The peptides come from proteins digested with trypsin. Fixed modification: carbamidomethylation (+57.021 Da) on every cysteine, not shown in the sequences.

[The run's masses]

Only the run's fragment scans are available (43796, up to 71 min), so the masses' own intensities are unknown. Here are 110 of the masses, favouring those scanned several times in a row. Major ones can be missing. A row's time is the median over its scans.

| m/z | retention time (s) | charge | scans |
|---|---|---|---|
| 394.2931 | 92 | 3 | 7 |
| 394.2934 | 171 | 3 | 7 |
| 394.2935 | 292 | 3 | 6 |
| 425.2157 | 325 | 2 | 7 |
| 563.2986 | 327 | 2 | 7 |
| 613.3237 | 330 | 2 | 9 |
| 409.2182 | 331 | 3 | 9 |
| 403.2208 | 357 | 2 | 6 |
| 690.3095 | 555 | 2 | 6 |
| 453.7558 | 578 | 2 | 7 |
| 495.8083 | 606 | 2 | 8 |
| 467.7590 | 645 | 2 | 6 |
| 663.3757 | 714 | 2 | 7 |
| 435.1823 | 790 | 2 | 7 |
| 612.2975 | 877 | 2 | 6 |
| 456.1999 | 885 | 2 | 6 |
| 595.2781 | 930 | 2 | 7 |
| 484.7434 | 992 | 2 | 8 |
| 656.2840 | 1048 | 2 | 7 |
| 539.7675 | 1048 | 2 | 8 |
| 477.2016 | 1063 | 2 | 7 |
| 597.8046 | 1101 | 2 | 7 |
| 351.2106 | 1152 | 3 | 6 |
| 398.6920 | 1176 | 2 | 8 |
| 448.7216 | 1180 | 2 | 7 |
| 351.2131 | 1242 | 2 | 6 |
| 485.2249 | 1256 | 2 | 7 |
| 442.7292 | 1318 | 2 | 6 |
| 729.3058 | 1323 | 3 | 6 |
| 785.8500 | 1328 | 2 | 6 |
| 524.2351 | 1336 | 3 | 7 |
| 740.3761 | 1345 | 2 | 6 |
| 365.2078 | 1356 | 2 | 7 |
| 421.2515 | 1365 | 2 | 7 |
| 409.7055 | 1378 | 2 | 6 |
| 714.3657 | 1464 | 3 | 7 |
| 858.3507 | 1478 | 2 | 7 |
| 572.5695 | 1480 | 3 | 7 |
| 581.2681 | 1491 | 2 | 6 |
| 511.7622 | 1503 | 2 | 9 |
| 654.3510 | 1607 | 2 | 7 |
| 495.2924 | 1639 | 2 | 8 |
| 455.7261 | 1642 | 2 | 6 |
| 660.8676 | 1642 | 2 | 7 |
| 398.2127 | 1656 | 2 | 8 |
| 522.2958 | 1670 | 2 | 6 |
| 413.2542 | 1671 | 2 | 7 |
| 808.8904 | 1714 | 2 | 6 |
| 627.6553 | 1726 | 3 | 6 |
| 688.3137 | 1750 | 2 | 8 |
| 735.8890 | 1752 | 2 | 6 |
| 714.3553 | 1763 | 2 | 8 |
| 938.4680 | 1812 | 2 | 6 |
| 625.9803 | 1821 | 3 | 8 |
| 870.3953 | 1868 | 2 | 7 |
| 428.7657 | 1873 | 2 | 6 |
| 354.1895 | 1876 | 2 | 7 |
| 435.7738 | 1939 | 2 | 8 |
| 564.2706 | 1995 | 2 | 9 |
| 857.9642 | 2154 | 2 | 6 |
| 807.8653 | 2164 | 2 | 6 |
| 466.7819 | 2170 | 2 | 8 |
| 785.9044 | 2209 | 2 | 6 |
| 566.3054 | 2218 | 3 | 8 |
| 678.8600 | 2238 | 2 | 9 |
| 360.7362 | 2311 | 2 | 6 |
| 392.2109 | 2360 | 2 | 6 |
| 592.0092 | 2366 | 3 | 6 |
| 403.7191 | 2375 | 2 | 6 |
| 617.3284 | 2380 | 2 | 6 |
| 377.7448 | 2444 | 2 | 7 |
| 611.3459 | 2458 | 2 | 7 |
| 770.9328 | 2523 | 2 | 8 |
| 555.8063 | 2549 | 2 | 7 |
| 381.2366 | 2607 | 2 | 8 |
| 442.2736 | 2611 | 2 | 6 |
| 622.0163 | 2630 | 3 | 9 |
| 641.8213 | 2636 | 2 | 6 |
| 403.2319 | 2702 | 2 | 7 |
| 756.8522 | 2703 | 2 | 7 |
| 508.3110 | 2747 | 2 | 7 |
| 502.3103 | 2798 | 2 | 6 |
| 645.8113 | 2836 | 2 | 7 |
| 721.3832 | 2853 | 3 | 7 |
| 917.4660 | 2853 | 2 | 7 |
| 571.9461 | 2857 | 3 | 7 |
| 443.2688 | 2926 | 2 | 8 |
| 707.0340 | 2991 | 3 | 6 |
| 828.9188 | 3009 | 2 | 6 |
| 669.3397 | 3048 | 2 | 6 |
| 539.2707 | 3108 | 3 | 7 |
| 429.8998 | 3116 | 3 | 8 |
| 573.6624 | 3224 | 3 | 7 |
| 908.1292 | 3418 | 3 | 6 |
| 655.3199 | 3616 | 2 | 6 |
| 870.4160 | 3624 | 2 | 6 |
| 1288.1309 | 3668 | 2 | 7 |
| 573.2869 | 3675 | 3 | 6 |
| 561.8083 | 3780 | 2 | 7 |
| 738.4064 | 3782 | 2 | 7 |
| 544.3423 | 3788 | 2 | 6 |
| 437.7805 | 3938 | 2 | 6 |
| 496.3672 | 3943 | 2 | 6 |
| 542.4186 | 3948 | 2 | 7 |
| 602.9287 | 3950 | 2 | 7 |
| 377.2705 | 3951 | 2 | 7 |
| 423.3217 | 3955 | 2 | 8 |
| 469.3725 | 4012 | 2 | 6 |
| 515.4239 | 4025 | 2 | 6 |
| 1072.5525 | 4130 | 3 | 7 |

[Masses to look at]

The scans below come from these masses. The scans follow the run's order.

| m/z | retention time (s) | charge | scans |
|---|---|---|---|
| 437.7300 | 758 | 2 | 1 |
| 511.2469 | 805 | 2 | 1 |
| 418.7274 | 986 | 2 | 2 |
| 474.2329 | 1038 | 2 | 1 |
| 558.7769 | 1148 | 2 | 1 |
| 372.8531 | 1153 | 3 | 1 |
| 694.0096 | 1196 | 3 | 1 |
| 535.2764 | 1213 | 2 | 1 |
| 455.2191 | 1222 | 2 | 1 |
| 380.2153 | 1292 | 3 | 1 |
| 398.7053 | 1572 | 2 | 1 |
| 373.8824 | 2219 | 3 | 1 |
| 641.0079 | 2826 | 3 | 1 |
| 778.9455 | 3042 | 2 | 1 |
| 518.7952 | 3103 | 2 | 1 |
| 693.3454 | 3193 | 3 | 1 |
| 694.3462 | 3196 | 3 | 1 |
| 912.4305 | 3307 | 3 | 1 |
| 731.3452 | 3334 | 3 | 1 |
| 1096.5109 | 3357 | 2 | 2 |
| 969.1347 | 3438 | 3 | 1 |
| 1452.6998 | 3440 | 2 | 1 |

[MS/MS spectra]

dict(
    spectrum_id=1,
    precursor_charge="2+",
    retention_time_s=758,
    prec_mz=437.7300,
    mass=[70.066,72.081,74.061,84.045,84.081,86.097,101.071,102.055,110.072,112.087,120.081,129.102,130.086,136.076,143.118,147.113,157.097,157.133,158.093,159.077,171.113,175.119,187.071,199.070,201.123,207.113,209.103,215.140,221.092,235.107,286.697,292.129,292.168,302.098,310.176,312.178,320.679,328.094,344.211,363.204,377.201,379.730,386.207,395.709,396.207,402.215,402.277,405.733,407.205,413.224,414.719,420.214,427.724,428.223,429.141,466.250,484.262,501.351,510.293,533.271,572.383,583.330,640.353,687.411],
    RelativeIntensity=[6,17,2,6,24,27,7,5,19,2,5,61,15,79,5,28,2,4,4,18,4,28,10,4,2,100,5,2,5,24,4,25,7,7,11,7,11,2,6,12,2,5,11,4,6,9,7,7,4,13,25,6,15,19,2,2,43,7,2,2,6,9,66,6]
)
Leading candidate: AYGVATHR (99%)
Assigned peaks:
y1 175.119
y2 312.178
y3 413.224
y4 484.262
y5 583.330
y5++ 292.168
y6 640.353
y6++ 320.679
y7++ 402.215
b2 235.107
b3 292.129
y1-NH3 158.093
y4-H2O 466.250
a2 207.113
int GV-CO 129.102
int VA-CO 143.118
int GV 157.097
int VA 171.113
int YG 221.092
imm(V) 72.081
imm(T) 74.061
imm(H) 110.072
imm(R-NH3) 112.087
imm(Y) 136.076

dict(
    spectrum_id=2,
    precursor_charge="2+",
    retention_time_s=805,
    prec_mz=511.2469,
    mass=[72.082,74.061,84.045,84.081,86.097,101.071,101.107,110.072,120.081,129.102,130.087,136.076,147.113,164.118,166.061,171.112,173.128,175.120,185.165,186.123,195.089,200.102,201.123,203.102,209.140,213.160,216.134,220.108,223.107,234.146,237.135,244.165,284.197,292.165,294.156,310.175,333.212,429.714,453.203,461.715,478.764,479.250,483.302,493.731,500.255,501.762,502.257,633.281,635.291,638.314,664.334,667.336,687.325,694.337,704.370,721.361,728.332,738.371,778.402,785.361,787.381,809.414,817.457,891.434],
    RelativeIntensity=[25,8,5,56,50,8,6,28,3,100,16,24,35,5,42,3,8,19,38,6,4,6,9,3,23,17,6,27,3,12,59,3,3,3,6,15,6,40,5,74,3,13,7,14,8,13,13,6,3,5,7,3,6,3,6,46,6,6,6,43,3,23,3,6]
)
Leading candidate: VHGSAM(+15.99)FTR (90%)
Assigned peaks:
y1 175.120
y6 728.332
y7 785.361
y8++ 461.715
b2 237.135
b3 294.156
y7-CH4SO 721.361
y8-CH4SO++ 429.714
y8-NH3++ 453.203
a2 209.140
precursor-CH4SO++ 479.250
imm(V) 72.082
imm(T) 74.061
imm(H) 110.072
imm(F) 120.081

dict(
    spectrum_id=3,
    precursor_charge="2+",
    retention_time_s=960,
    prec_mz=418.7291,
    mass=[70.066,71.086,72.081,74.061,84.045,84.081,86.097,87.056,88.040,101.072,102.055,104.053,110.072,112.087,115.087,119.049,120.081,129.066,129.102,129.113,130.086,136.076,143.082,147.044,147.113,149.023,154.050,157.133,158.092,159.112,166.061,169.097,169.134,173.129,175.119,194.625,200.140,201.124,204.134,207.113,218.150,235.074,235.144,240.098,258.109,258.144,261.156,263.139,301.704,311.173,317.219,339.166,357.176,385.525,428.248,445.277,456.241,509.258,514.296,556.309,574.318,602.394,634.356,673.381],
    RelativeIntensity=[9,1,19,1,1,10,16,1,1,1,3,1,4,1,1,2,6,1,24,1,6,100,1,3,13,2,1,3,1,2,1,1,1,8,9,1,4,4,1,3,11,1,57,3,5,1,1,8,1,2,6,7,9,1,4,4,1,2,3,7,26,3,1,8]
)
Leading candidate: YVEQVAK (98%)
Assigned peaks:
y1 147.113
y2 218.150
y3 317.219
y4 445.277
y5 574.318
y6 673.381
b2 263.139
y1-H2O 129.102
y1-NH3 130.086
y2-H2O 200.140
y2-NH3 201.124
y4-NH3 428.248
y5-H2O 556.309
a2 235.144
int EQ-H2O 240.098
int EQ 258.109
int VEQ-H2O 339.166
int VEQ 357.176
imm(V) 72.081
imm(E-H2O) 84.045
imm(K-NH3) 84.081
imm(Q) 101.072
imm(E) 102.055
imm(Y) 136.076

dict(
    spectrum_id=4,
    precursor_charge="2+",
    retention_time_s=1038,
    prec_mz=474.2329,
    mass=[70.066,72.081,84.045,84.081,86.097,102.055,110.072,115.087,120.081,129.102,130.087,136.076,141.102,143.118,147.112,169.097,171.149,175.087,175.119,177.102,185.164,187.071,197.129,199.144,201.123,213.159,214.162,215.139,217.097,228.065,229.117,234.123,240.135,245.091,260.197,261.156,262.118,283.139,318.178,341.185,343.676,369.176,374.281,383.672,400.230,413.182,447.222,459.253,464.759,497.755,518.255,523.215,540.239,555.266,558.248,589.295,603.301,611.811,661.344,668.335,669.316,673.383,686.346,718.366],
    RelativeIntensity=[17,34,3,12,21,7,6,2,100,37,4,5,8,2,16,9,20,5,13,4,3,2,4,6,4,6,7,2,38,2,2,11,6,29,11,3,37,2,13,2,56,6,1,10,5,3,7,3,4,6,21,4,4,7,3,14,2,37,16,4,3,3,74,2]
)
Leading candidate: FNPAAEGNK (99%)
Assigned peaks:
y1 147.112
y2 261.156
y3 318.178
y4 447.222
y5 518.255
y6 589.295
y7 686.346
y7++ 343.676
b2 262.118
y1-H2O 129.102
y1-NH3 130.087
y7-H2O 668.335
y7-NH3 669.316
b2-NH3 245.091
b4-NH3 413.182
a2 234.123
int PA-CO 141.102
int PA 169.097
int EG 187.071
int PAA 240.135
int NPA 283.139
int PAAE 369.176
int PAAEGN 540.239
imm(P) 70.066
imm(E-H2O) 84.045
imm(K-NH3) 84.081
imm(E) 102.055
imm(F) 120.081

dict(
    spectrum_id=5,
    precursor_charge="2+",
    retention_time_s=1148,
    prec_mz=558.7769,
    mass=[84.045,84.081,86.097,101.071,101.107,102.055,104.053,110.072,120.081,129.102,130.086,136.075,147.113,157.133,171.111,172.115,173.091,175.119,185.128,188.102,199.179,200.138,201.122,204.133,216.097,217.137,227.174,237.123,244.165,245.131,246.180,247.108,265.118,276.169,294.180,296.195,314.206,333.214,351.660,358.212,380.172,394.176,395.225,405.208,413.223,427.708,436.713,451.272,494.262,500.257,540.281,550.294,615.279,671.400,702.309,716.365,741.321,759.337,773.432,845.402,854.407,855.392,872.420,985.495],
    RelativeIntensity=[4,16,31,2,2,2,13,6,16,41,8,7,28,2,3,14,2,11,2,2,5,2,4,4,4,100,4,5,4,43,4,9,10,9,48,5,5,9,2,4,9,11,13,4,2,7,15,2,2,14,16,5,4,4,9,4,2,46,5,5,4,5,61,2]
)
Leading candidate: MILGSDSHTR (99%)
Assigned peaks:
y1 175.119
y2 276.169
y3 413.223
y4 500.257
y5 615.279
y6 702.309
y6++ 351.660
y7 759.337
y7++ 380.172
y8 872.420
y8++ 436.713
y9 985.495
b2 245.131
b3 358.212
y7-H2O 741.321
y8-H2O 854.407
y8-NH3 855.392
y8-H2O++ 427.708
a2 217.137
int LG 171.111
int IL-CO 199.179
int IL 227.174
imm(L/I) 86.097
imm(M) 104.053
imm(H) 110.072

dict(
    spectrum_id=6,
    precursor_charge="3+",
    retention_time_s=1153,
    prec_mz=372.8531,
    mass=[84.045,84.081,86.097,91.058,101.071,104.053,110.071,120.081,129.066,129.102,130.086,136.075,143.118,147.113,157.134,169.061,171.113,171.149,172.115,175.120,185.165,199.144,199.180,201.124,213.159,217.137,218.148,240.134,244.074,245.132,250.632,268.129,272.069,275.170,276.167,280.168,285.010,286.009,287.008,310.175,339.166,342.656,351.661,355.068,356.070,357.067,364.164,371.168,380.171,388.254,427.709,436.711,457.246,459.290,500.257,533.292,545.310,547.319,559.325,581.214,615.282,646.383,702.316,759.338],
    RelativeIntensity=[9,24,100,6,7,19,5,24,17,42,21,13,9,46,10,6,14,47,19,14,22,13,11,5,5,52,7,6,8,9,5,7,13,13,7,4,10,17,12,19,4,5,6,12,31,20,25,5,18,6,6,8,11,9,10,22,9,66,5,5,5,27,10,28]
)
Same neutral mass as scan 5, at another charge and at about the same time. Recurring here: that scan's y2, y4, y5, y6, y6++, y7, y7++ and y8++.
Leading candidate: MILGSDSHTR (99%)
Assigned peaks:
y1 175.120
y2 276.167
y4 500.257
y4++ 250.632
y5 615.282
y6 702.316
y6++ 351.661
y7 759.338
y7++ 380.171
y8++ 436.711
b2 245.132
y6-H2O++ 342.656
y7-H2O++ 371.168
y8-H2O++ 427.709
a2 217.137
imm(L/I) 86.097
imm(M) 104.053
imm(H) 110.071

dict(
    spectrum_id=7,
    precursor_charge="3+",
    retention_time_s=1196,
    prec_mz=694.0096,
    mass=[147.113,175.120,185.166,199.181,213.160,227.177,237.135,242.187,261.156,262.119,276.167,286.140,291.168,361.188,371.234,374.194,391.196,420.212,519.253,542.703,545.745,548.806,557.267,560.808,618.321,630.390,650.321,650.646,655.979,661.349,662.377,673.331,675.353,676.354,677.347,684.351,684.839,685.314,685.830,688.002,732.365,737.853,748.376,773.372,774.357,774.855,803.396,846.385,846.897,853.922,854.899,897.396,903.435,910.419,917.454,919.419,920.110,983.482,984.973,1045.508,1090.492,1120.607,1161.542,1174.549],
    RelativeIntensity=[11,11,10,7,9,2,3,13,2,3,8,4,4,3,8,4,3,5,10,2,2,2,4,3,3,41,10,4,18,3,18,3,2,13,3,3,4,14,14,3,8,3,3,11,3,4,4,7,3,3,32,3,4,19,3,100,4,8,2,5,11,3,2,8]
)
Leading candidate: IKEYAERVPGSEYHEGSK with an M+1 precursor (99%)
Assigned peaks:
y1 147.113
y3 291.168
y4 420.212
y5 557.267
y10 1090.492
y10++ 545.745
y12++ 673.331
y13++ 737.853
y14++ 773.372
y15++ 854.899
y16++ 919.419
y17++ 983.482
b2 242.187
b3 371.234
y15-NH3++ 846.385
y16-H2O++ 910.419
precursor-NH3+++ 688.002

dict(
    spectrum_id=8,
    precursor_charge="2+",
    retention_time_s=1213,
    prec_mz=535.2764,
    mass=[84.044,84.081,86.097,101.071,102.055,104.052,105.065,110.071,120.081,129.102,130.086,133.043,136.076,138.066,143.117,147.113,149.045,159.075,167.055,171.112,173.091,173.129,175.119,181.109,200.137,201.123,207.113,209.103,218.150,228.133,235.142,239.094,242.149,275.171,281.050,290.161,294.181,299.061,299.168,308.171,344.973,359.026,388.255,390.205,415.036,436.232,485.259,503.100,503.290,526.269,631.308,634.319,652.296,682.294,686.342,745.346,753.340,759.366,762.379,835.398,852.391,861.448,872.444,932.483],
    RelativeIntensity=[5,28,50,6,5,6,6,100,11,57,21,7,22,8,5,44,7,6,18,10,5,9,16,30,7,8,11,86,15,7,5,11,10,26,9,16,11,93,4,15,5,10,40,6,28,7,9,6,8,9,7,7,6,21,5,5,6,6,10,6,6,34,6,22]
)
Leading candidate: HAVQMDIGAK (99%)
Assigned peaks:
y1 147.113
y2 218.150
y3 275.171
y4 388.255
y6 634.319
y7 762.379
y8 861.448
y9 932.483
b2 209.103
b3 308.171
b4 436.232
b6 682.294
b8 852.391
y1-H2O 129.102
y1-NH3 130.086
y2-H2O 200.137
y2-NH3 201.123
y7-NH3 745.346
b3-H2O 290.161
a2 181.109
precursor-H2O++ 526.269
int AV-CO 143.117
int AV 171.112
int VQ 228.133
int IGA 242.149
int AVQ 299.168
imm(Q-NH3) 84.044
imm(K-NH3) 84.081
imm(L/I) 86.097
imm(Q) 101.071
imm(M) 104.052
imm(H) 110.071

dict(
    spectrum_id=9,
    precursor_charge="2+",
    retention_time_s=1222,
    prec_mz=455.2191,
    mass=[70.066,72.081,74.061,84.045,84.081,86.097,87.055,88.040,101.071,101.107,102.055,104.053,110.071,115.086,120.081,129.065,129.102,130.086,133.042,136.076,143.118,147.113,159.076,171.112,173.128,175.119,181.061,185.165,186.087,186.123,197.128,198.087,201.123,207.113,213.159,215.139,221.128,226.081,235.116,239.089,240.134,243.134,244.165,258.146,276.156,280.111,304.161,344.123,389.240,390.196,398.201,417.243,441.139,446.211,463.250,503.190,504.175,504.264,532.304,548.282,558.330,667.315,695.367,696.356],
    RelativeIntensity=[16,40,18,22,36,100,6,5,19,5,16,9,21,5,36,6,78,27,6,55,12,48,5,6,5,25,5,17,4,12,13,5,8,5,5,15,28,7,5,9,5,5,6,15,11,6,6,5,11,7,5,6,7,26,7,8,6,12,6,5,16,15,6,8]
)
Leading candidate: unknown

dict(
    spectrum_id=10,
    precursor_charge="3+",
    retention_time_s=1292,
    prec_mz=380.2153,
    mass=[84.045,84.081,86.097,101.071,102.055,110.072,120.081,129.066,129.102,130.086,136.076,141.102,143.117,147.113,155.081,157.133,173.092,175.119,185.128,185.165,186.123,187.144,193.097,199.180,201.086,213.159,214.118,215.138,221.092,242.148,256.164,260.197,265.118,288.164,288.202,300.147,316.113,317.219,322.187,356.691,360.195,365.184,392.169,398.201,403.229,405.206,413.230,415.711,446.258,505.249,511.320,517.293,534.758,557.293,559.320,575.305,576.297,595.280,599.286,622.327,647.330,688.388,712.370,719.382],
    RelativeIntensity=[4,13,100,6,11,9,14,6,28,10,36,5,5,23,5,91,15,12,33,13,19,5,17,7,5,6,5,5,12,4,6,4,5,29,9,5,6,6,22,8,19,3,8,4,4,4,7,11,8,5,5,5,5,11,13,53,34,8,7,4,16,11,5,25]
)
Leading candidate: KANILTGYMK (35%); alternatively NVVLLGHGGSGK with an M+1 precursor (25%)
Assigned peaks under the best match:
y1 147.113
y5 599.286
y5++ 300.147
y6 712.370
y6++ 356.691
y7++ 413.230
y1-H2O 129.102
y1-NH3 130.086
imm(K-NH3) 84.081
imm(L/I) 86.097
imm(Y) 136.076

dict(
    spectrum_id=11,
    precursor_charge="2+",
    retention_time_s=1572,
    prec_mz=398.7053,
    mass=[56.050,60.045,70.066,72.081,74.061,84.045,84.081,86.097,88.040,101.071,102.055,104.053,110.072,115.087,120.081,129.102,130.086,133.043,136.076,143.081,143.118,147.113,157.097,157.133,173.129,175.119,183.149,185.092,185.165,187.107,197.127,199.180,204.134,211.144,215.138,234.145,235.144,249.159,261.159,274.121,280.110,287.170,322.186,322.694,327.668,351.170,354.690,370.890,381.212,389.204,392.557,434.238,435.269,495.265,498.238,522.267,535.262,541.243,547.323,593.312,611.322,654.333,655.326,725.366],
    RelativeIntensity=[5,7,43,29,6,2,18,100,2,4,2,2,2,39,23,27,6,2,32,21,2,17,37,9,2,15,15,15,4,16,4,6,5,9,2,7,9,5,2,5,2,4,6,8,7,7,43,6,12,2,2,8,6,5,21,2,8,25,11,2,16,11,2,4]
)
Leading candidate: AAICFSK (99%)
Assigned peaks:
y1 147.113
y2 234.145
y3 381.212
y4 541.243
y5 654.333
y5++ 327.668
y6 725.366
b2 143.081
y1-H2O 129.102
y1-NH3 130.086
a2 115.087
imm(S) 60.045
imm(K-NH3) 84.081
imm(L/I) 86.097
imm(F) 120.081
imm(C(cam)) 133.043

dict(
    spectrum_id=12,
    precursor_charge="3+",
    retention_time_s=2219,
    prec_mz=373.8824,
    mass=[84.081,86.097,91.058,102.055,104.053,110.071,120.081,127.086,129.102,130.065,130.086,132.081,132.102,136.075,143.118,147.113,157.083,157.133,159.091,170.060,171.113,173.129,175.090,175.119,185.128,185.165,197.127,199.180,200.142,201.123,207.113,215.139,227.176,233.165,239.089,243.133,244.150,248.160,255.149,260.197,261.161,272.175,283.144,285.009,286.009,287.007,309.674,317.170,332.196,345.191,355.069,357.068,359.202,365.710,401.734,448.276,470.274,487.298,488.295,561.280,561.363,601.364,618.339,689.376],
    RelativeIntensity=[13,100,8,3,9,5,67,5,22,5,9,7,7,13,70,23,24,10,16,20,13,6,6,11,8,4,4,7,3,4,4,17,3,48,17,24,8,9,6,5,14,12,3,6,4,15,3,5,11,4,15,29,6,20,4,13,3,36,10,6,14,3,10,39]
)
Leading candidate: GLFIAMPSRK (99%)
Assigned peaks:
y1 147.113
y4 487.298
y4++ 244.150
y5 618.339
y5++ 309.674
y6 689.376
y6++ 345.191
y7++ 401.734
b2 171.113
y1-H2O 129.102
y1-NH3 130.086
y4-NH3 470.274
a2 143.118
int IA-CO 157.133
int IA 185.128
int LF-CO 233.165
int LF 261.161
int FIA 332.196
imm(K-NH3) 84.081
imm(L/I) 86.097
imm(M) 104.053
imm(F) 120.081

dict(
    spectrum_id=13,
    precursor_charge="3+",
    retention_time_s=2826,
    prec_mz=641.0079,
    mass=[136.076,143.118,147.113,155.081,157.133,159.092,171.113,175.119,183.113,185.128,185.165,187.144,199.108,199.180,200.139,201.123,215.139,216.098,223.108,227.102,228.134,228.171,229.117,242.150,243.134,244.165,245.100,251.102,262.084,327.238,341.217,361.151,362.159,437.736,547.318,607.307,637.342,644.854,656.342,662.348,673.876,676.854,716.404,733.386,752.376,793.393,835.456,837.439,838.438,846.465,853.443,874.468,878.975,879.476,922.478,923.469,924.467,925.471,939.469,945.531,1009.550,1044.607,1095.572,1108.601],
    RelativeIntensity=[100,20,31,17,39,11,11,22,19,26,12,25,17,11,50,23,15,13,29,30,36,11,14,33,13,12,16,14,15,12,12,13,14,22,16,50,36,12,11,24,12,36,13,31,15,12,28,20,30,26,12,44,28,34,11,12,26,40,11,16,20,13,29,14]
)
Leading candidate: NLIEVPM(+15.99)VGTTIPHEVR (90%)
Assigned peaks:
y1 175.119
y5 637.342
y9 1009.550
y10 1108.601
y12++ 676.854
b2 228.134
b3 341.217
y12-CH4SO++ 644.854
y15-H2O++ 838.438
a2 200.139

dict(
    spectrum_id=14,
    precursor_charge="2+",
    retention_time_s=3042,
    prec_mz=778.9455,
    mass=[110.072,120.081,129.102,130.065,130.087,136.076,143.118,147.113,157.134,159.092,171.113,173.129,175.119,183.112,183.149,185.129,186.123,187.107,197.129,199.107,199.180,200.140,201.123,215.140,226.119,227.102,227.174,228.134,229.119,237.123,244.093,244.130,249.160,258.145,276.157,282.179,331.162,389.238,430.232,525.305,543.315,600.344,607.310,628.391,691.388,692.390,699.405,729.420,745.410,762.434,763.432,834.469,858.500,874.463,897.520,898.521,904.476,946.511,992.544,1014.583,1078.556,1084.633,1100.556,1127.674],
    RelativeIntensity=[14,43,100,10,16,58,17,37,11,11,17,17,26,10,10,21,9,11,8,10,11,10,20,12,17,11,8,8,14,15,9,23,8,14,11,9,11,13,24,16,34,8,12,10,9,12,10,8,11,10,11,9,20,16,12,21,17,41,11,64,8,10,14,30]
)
Leading candidate: VSDKIGVIENLLEK (99%)
Assigned peaks:
y1 147.113
y2 276.157
y3 389.238
y6 745.410
y7 858.500
y9 1014.583
y10 1127.674
y11++ 628.391
y13++ 729.420
b2 187.107
b4 430.232
b5 543.315
b6 600.344
b7 699.405
y1-H2O 129.102
y1-NH3 130.087
y2-H2O 258.145
b5-H2O 525.305
int SDK 331.162

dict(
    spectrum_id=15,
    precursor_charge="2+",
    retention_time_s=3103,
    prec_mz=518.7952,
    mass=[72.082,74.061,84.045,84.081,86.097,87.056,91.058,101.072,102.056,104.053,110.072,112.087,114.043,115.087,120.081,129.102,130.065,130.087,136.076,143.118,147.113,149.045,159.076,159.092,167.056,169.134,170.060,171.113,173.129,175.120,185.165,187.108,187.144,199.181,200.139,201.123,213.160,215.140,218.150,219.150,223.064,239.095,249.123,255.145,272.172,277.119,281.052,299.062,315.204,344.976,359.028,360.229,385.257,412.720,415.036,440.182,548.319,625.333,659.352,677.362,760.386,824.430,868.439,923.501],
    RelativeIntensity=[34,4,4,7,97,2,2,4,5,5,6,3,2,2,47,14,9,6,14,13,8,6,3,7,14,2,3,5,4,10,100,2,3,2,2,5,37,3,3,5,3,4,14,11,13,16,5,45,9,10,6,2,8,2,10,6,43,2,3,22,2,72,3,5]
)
Leading candidate: LVFEYLPR (99%)
Assigned peaks:
y1 175.120
y2 272.172
y3 385.257
y4 548.319
y5 677.362
y6 824.430
y6++ 412.720
y7 923.501
b2 213.160
b3 360.229
y2-NH3 255.145
y5-H2O 659.352
a2 185.165
int FE-CO 249.123
int FE 277.119
int FEY 440.182
imm(V) 72.082
imm(E-H2O) 84.045
imm(L/I) 86.097
imm(E) 102.056
imm(R-NH3) 112.087
imm(F) 120.081
imm(Y) 136.076

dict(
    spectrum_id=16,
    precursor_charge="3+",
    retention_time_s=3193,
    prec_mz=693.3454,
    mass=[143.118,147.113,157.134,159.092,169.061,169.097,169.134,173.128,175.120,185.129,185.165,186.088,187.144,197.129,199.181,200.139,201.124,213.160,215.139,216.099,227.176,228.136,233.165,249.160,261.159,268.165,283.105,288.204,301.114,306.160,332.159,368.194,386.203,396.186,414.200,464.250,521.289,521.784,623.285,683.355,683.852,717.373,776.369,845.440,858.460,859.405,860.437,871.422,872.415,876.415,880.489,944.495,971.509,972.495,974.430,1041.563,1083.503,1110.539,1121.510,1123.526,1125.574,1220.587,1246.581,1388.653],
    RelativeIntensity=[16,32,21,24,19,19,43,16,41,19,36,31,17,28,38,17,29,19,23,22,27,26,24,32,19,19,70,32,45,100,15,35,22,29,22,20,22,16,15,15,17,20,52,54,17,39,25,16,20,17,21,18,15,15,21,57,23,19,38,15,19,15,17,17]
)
Leading candidate: EGNLIYPAVFDHVTTDMR (90%)
Assigned peaks:
y1 175.120
y2 306.160
y5 623.285
y7 859.405
y8 974.430
y9 1121.510
y10 1220.587
y12 1388.653
y13++ 776.369
b3 301.114
b4 414.200
b2-H2O 169.061
b3-H2O 283.105
b4-H2O 396.186
a4 386.203
int PAV 268.165
int YPA 332.159

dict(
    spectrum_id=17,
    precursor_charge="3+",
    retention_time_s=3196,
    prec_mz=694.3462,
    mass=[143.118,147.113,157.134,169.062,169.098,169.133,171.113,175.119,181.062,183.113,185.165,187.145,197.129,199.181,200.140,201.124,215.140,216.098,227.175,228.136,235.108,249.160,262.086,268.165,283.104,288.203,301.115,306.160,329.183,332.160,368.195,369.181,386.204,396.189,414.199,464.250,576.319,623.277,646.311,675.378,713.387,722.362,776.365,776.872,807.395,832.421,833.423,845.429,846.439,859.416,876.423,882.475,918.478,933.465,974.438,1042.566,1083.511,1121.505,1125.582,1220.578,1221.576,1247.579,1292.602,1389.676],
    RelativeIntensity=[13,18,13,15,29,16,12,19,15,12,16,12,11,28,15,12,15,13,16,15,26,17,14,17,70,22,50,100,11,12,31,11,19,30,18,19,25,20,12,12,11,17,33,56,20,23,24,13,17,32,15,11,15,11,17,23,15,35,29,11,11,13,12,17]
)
Leading candidate: EGNLIYPAVFDHVTTDMR with an M+3 precursor (99%)
Assigned peaks:
y1 175.119
y2 306.160
y5 623.277
y7 859.416
y8 974.438
y9 1121.505
y10 1220.578
y11++ 646.311
y13++ 776.365
b3 301.115
b4 414.199
b2-H2O 169.062
b3-H2O 283.104
b4-H2O 396.189
a4 386.204
int PAV 268.165
int YPA 332.160
y13++ 13C 776.872
y10 13C 1221.576

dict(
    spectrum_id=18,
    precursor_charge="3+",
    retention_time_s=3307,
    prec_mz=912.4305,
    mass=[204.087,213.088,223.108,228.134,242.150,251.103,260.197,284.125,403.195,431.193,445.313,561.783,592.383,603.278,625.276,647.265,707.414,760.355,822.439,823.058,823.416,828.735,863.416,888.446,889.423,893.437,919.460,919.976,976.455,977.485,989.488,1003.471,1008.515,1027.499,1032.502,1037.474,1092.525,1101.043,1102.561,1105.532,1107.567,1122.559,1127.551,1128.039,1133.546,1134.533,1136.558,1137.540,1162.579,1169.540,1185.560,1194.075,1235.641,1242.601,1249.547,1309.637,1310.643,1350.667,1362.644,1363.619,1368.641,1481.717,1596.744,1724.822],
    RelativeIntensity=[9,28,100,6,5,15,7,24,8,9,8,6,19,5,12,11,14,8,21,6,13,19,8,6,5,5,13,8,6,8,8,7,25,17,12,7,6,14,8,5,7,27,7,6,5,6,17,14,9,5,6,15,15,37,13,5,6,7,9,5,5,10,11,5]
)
Leading candidate: SYPDAFTDLKDMDINWDDFGKLK with an M+1 precursor (99%)
Assigned peaks:
y2 260.197
y4 445.313
y5 592.383
y6 707.414
y7 822.439
y8 1008.515
y9 1122.559
y9++ 561.783
y10 1235.641
y11 1350.667
y12 1481.717
y13 1596.744
y14 1724.822
y15++ 919.460
y17++ 1027.499
y18++ 1101.043
y19++ 1136.558
y20++ 1194.075
y21++ 1242.601
y21+++ 828.735
b2 251.103
y9-NH3 1105.532
y18-NH3++ 1092.525
y19-H2O++ 1127.551
y19-NH3++ 1128.039
y20-NH3++ 1185.560
a2 223.108
int PD 213.088
int IN 228.134
int PDA 284.125
int PDAF 431.193
int PDAFTD 647.265

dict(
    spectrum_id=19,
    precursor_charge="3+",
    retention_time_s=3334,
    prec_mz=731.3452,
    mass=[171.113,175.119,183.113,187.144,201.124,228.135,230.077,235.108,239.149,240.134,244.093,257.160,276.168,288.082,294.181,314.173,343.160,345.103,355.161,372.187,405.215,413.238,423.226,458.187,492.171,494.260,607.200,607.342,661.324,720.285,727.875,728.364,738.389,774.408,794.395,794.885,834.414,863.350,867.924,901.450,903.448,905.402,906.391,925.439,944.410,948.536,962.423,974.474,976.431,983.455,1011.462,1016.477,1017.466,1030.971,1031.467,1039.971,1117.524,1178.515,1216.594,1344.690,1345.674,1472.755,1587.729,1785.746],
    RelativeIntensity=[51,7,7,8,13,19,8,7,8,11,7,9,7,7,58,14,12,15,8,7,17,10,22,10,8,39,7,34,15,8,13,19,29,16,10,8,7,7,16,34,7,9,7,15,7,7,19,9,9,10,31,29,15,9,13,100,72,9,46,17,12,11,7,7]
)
Leading candidate: LGGDDFDQKVTDYMLAEFK (99%)
Assigned peaks:
y2 294.181
y3 423.226
y4 494.260
y5 607.342
y6 738.389
y7 901.450
y8 1016.477
y9 1117.524
y10 1216.594
y11 1344.690
y12 1472.755
y13++ 794.395
y14++ 867.924
y15++ 925.439
y17++ 1011.462
y18++ 1039.971
b2 171.113
b3 228.135
b4 343.160
b5 458.187
b7 720.285
b9 976.431
y2-H2O 276.168
y3-H2O 405.215
y12-H2O++ 727.875
y12-NH3++ 728.364
y18-H2O++ 1030.971
y18-NH3++ 1031.467
int VT-H2O 183.113
int VT 201.124
int GGD 230.077
int DQ 244.093
int QK 257.160
int GDD 288.082
int LAE 314.173
int GGDD 345.103
int DQK 372.187

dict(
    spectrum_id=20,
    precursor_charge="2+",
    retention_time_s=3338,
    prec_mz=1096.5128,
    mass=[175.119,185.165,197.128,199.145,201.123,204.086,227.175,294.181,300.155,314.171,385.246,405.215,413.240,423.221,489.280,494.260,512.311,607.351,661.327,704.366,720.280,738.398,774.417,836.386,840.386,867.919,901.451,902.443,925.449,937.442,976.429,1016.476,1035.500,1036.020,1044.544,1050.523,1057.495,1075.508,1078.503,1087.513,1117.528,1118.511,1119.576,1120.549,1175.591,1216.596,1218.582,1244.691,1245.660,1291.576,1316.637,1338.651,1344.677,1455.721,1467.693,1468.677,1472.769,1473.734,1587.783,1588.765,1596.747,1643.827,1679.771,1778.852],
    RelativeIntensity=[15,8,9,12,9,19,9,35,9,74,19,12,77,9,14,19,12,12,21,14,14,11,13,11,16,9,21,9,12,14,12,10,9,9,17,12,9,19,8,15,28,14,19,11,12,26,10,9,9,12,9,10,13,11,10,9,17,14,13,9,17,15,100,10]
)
The same neutral mass as scan 19, in a different charge state and at about the same time. Shared peaks include that scan's y7, y8, y9, y10, y11, y12, y14++ and y15++.
Leading candidate: LGGDDFDQKVTDYMLAEFK (99%)
Assigned peaks:
y2 294.181
y3 423.221
y4 494.260
y5 607.351
y6 738.398
y7 901.451
y8 1016.476
y9 1117.528
y10 1216.596
y11 1344.677
y12 1472.769
y13 1587.783
y14++ 867.919
y15++ 925.449
b7 720.280
b9 976.429
b10 1075.508
b12 1291.576
y3-H2O 405.215
y12-NH3 1455.721
b10-H2O 1057.495
precursor-H2O++ 1087.513
int LAE 314.171

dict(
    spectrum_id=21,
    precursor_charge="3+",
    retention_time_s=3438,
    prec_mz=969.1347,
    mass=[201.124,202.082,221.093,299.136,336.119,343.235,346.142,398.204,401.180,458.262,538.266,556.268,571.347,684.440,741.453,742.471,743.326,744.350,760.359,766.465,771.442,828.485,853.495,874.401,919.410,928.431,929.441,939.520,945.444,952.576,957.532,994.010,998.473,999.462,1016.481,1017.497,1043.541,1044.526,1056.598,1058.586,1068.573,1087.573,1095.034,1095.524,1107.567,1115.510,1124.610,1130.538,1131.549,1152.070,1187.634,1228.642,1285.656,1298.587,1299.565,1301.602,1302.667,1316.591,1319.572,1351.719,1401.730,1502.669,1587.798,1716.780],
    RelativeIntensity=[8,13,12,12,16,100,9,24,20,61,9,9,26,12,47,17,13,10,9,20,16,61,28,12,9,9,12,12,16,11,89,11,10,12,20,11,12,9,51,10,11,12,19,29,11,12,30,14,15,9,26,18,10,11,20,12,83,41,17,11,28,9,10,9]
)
Leading candidate: NSPVGTGFNAANGEWVDMVESGIIDPVK with an M+2 precursor (98%)
Assigned peaks:
y3 343.235
y4 458.262
y5 571.347
y7 741.453
y8 828.485
y9 957.532
y10 1056.598
y11 1187.634
y12 1302.667
y13 1401.730
y14 1587.798
b2 202.082
b3 299.136
b4 398.204
b6 556.268
b8 760.359
b9 874.401
b10 945.444
b11 1016.481
b14 1316.591
b15 1502.669
b17 1716.780
y9-H2O 939.520
b6-H2O 538.266
b11-H2O 998.473
b11-NH3 999.462
b14-H2O 1298.587
b14-NH3 1299.565
int VDM 346.142
int WVD 401.180

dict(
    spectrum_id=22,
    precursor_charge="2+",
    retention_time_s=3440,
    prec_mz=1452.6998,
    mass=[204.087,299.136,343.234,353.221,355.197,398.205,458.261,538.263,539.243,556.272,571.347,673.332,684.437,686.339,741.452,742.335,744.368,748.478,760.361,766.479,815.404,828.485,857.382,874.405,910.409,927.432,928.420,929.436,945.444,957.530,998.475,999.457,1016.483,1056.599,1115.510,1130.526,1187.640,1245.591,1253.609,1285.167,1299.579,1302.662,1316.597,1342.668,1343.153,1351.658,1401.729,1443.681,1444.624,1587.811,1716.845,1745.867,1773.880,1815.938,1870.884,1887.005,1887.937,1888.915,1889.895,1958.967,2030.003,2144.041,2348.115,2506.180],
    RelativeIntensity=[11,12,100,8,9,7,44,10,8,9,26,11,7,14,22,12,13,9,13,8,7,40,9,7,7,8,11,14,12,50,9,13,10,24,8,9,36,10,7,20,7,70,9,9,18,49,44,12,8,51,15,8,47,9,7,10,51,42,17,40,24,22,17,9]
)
Leading candidate: NSPVGTGFNAANGEWVDMVESGIIDPVK with an M+1 precursor (99%)
Assigned peaks:
y3 343.234
y4 458.261
y5 571.347
y6 684.437
y7 741.452
y8 828.485
y9 957.530
y10 1056.599
y11 1187.640
y12 1302.662
y13 1401.729
y14 1587.811
y15 1716.845
y16 1773.880
y17 1887.937
y18 1958.967
y19 2030.003
y20 2144.041
y22 2348.115
y24 2506.180
y24++ 1253.609
y26++ 1351.658
b3 299.136
b4 398.205
b6 556.272
b8 760.361
b9 874.405
b10 945.444
b11 1016.483
b12 1130.526
b14 1316.597
y17-NH3 1870.884
y26-H2O++ 1342.668
y26-NH3++ 1343.153
b6-H2O 538.263
b6-NH3 539.243
b9-NH3 857.382
b10-H2O 927.432
b10-NH3 928.420
b11-H2O 998.475
b11-NH3 999.457
b14-NH3 1299.579
precursor-NH3++ 1443.681
int PVGT 355.197

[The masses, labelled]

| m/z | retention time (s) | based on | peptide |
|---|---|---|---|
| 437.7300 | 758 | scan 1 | AYGVATHR |
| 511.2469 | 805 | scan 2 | VHGSAM(+15.99)FTR |
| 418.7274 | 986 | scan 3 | YVEQVAK |
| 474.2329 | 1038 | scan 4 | FNPAAEGNK |
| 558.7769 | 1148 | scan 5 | MILGSDSHTR |
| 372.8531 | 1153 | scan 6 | MILGSDSHTR |
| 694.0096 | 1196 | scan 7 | IKEYAERVPGSEYHEGSK with an M+1 precursor |
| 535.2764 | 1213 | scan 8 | HAVQMDIGAK |
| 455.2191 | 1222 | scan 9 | unknown |
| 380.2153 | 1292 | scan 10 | KANILTGYMK (only a guess) |
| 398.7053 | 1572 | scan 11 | AAICFSK |
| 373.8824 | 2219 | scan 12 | GLFIAMPSRK |
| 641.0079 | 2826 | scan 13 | NLIEVPM(+15.99)VGTTIPHEVR |
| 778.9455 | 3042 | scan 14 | VSDKIGVIENLLEK |
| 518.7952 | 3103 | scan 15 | LVFEYLPR |
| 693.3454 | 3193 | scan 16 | EGNLIYPAVFDHVTTDMR |
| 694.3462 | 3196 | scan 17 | EGNLIYPAVFDHVTTDMR with an M+3 precursor |
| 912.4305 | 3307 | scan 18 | SYPDAFTDLKDMDINWDDFGKLK with an M+1 precursor |
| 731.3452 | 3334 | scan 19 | LGGDDFDQKVTDYMLAEFK |
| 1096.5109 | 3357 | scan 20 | LGGDDFDQKVTDYMLAEFK |
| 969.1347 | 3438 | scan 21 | NSPVGTGFNAANGEWVDMVESGIIDPVK with an M+2 precursor |
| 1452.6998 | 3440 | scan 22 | NSPVGTGFNAANGEWVDMVESGIIDPVK with an M+1 precursor |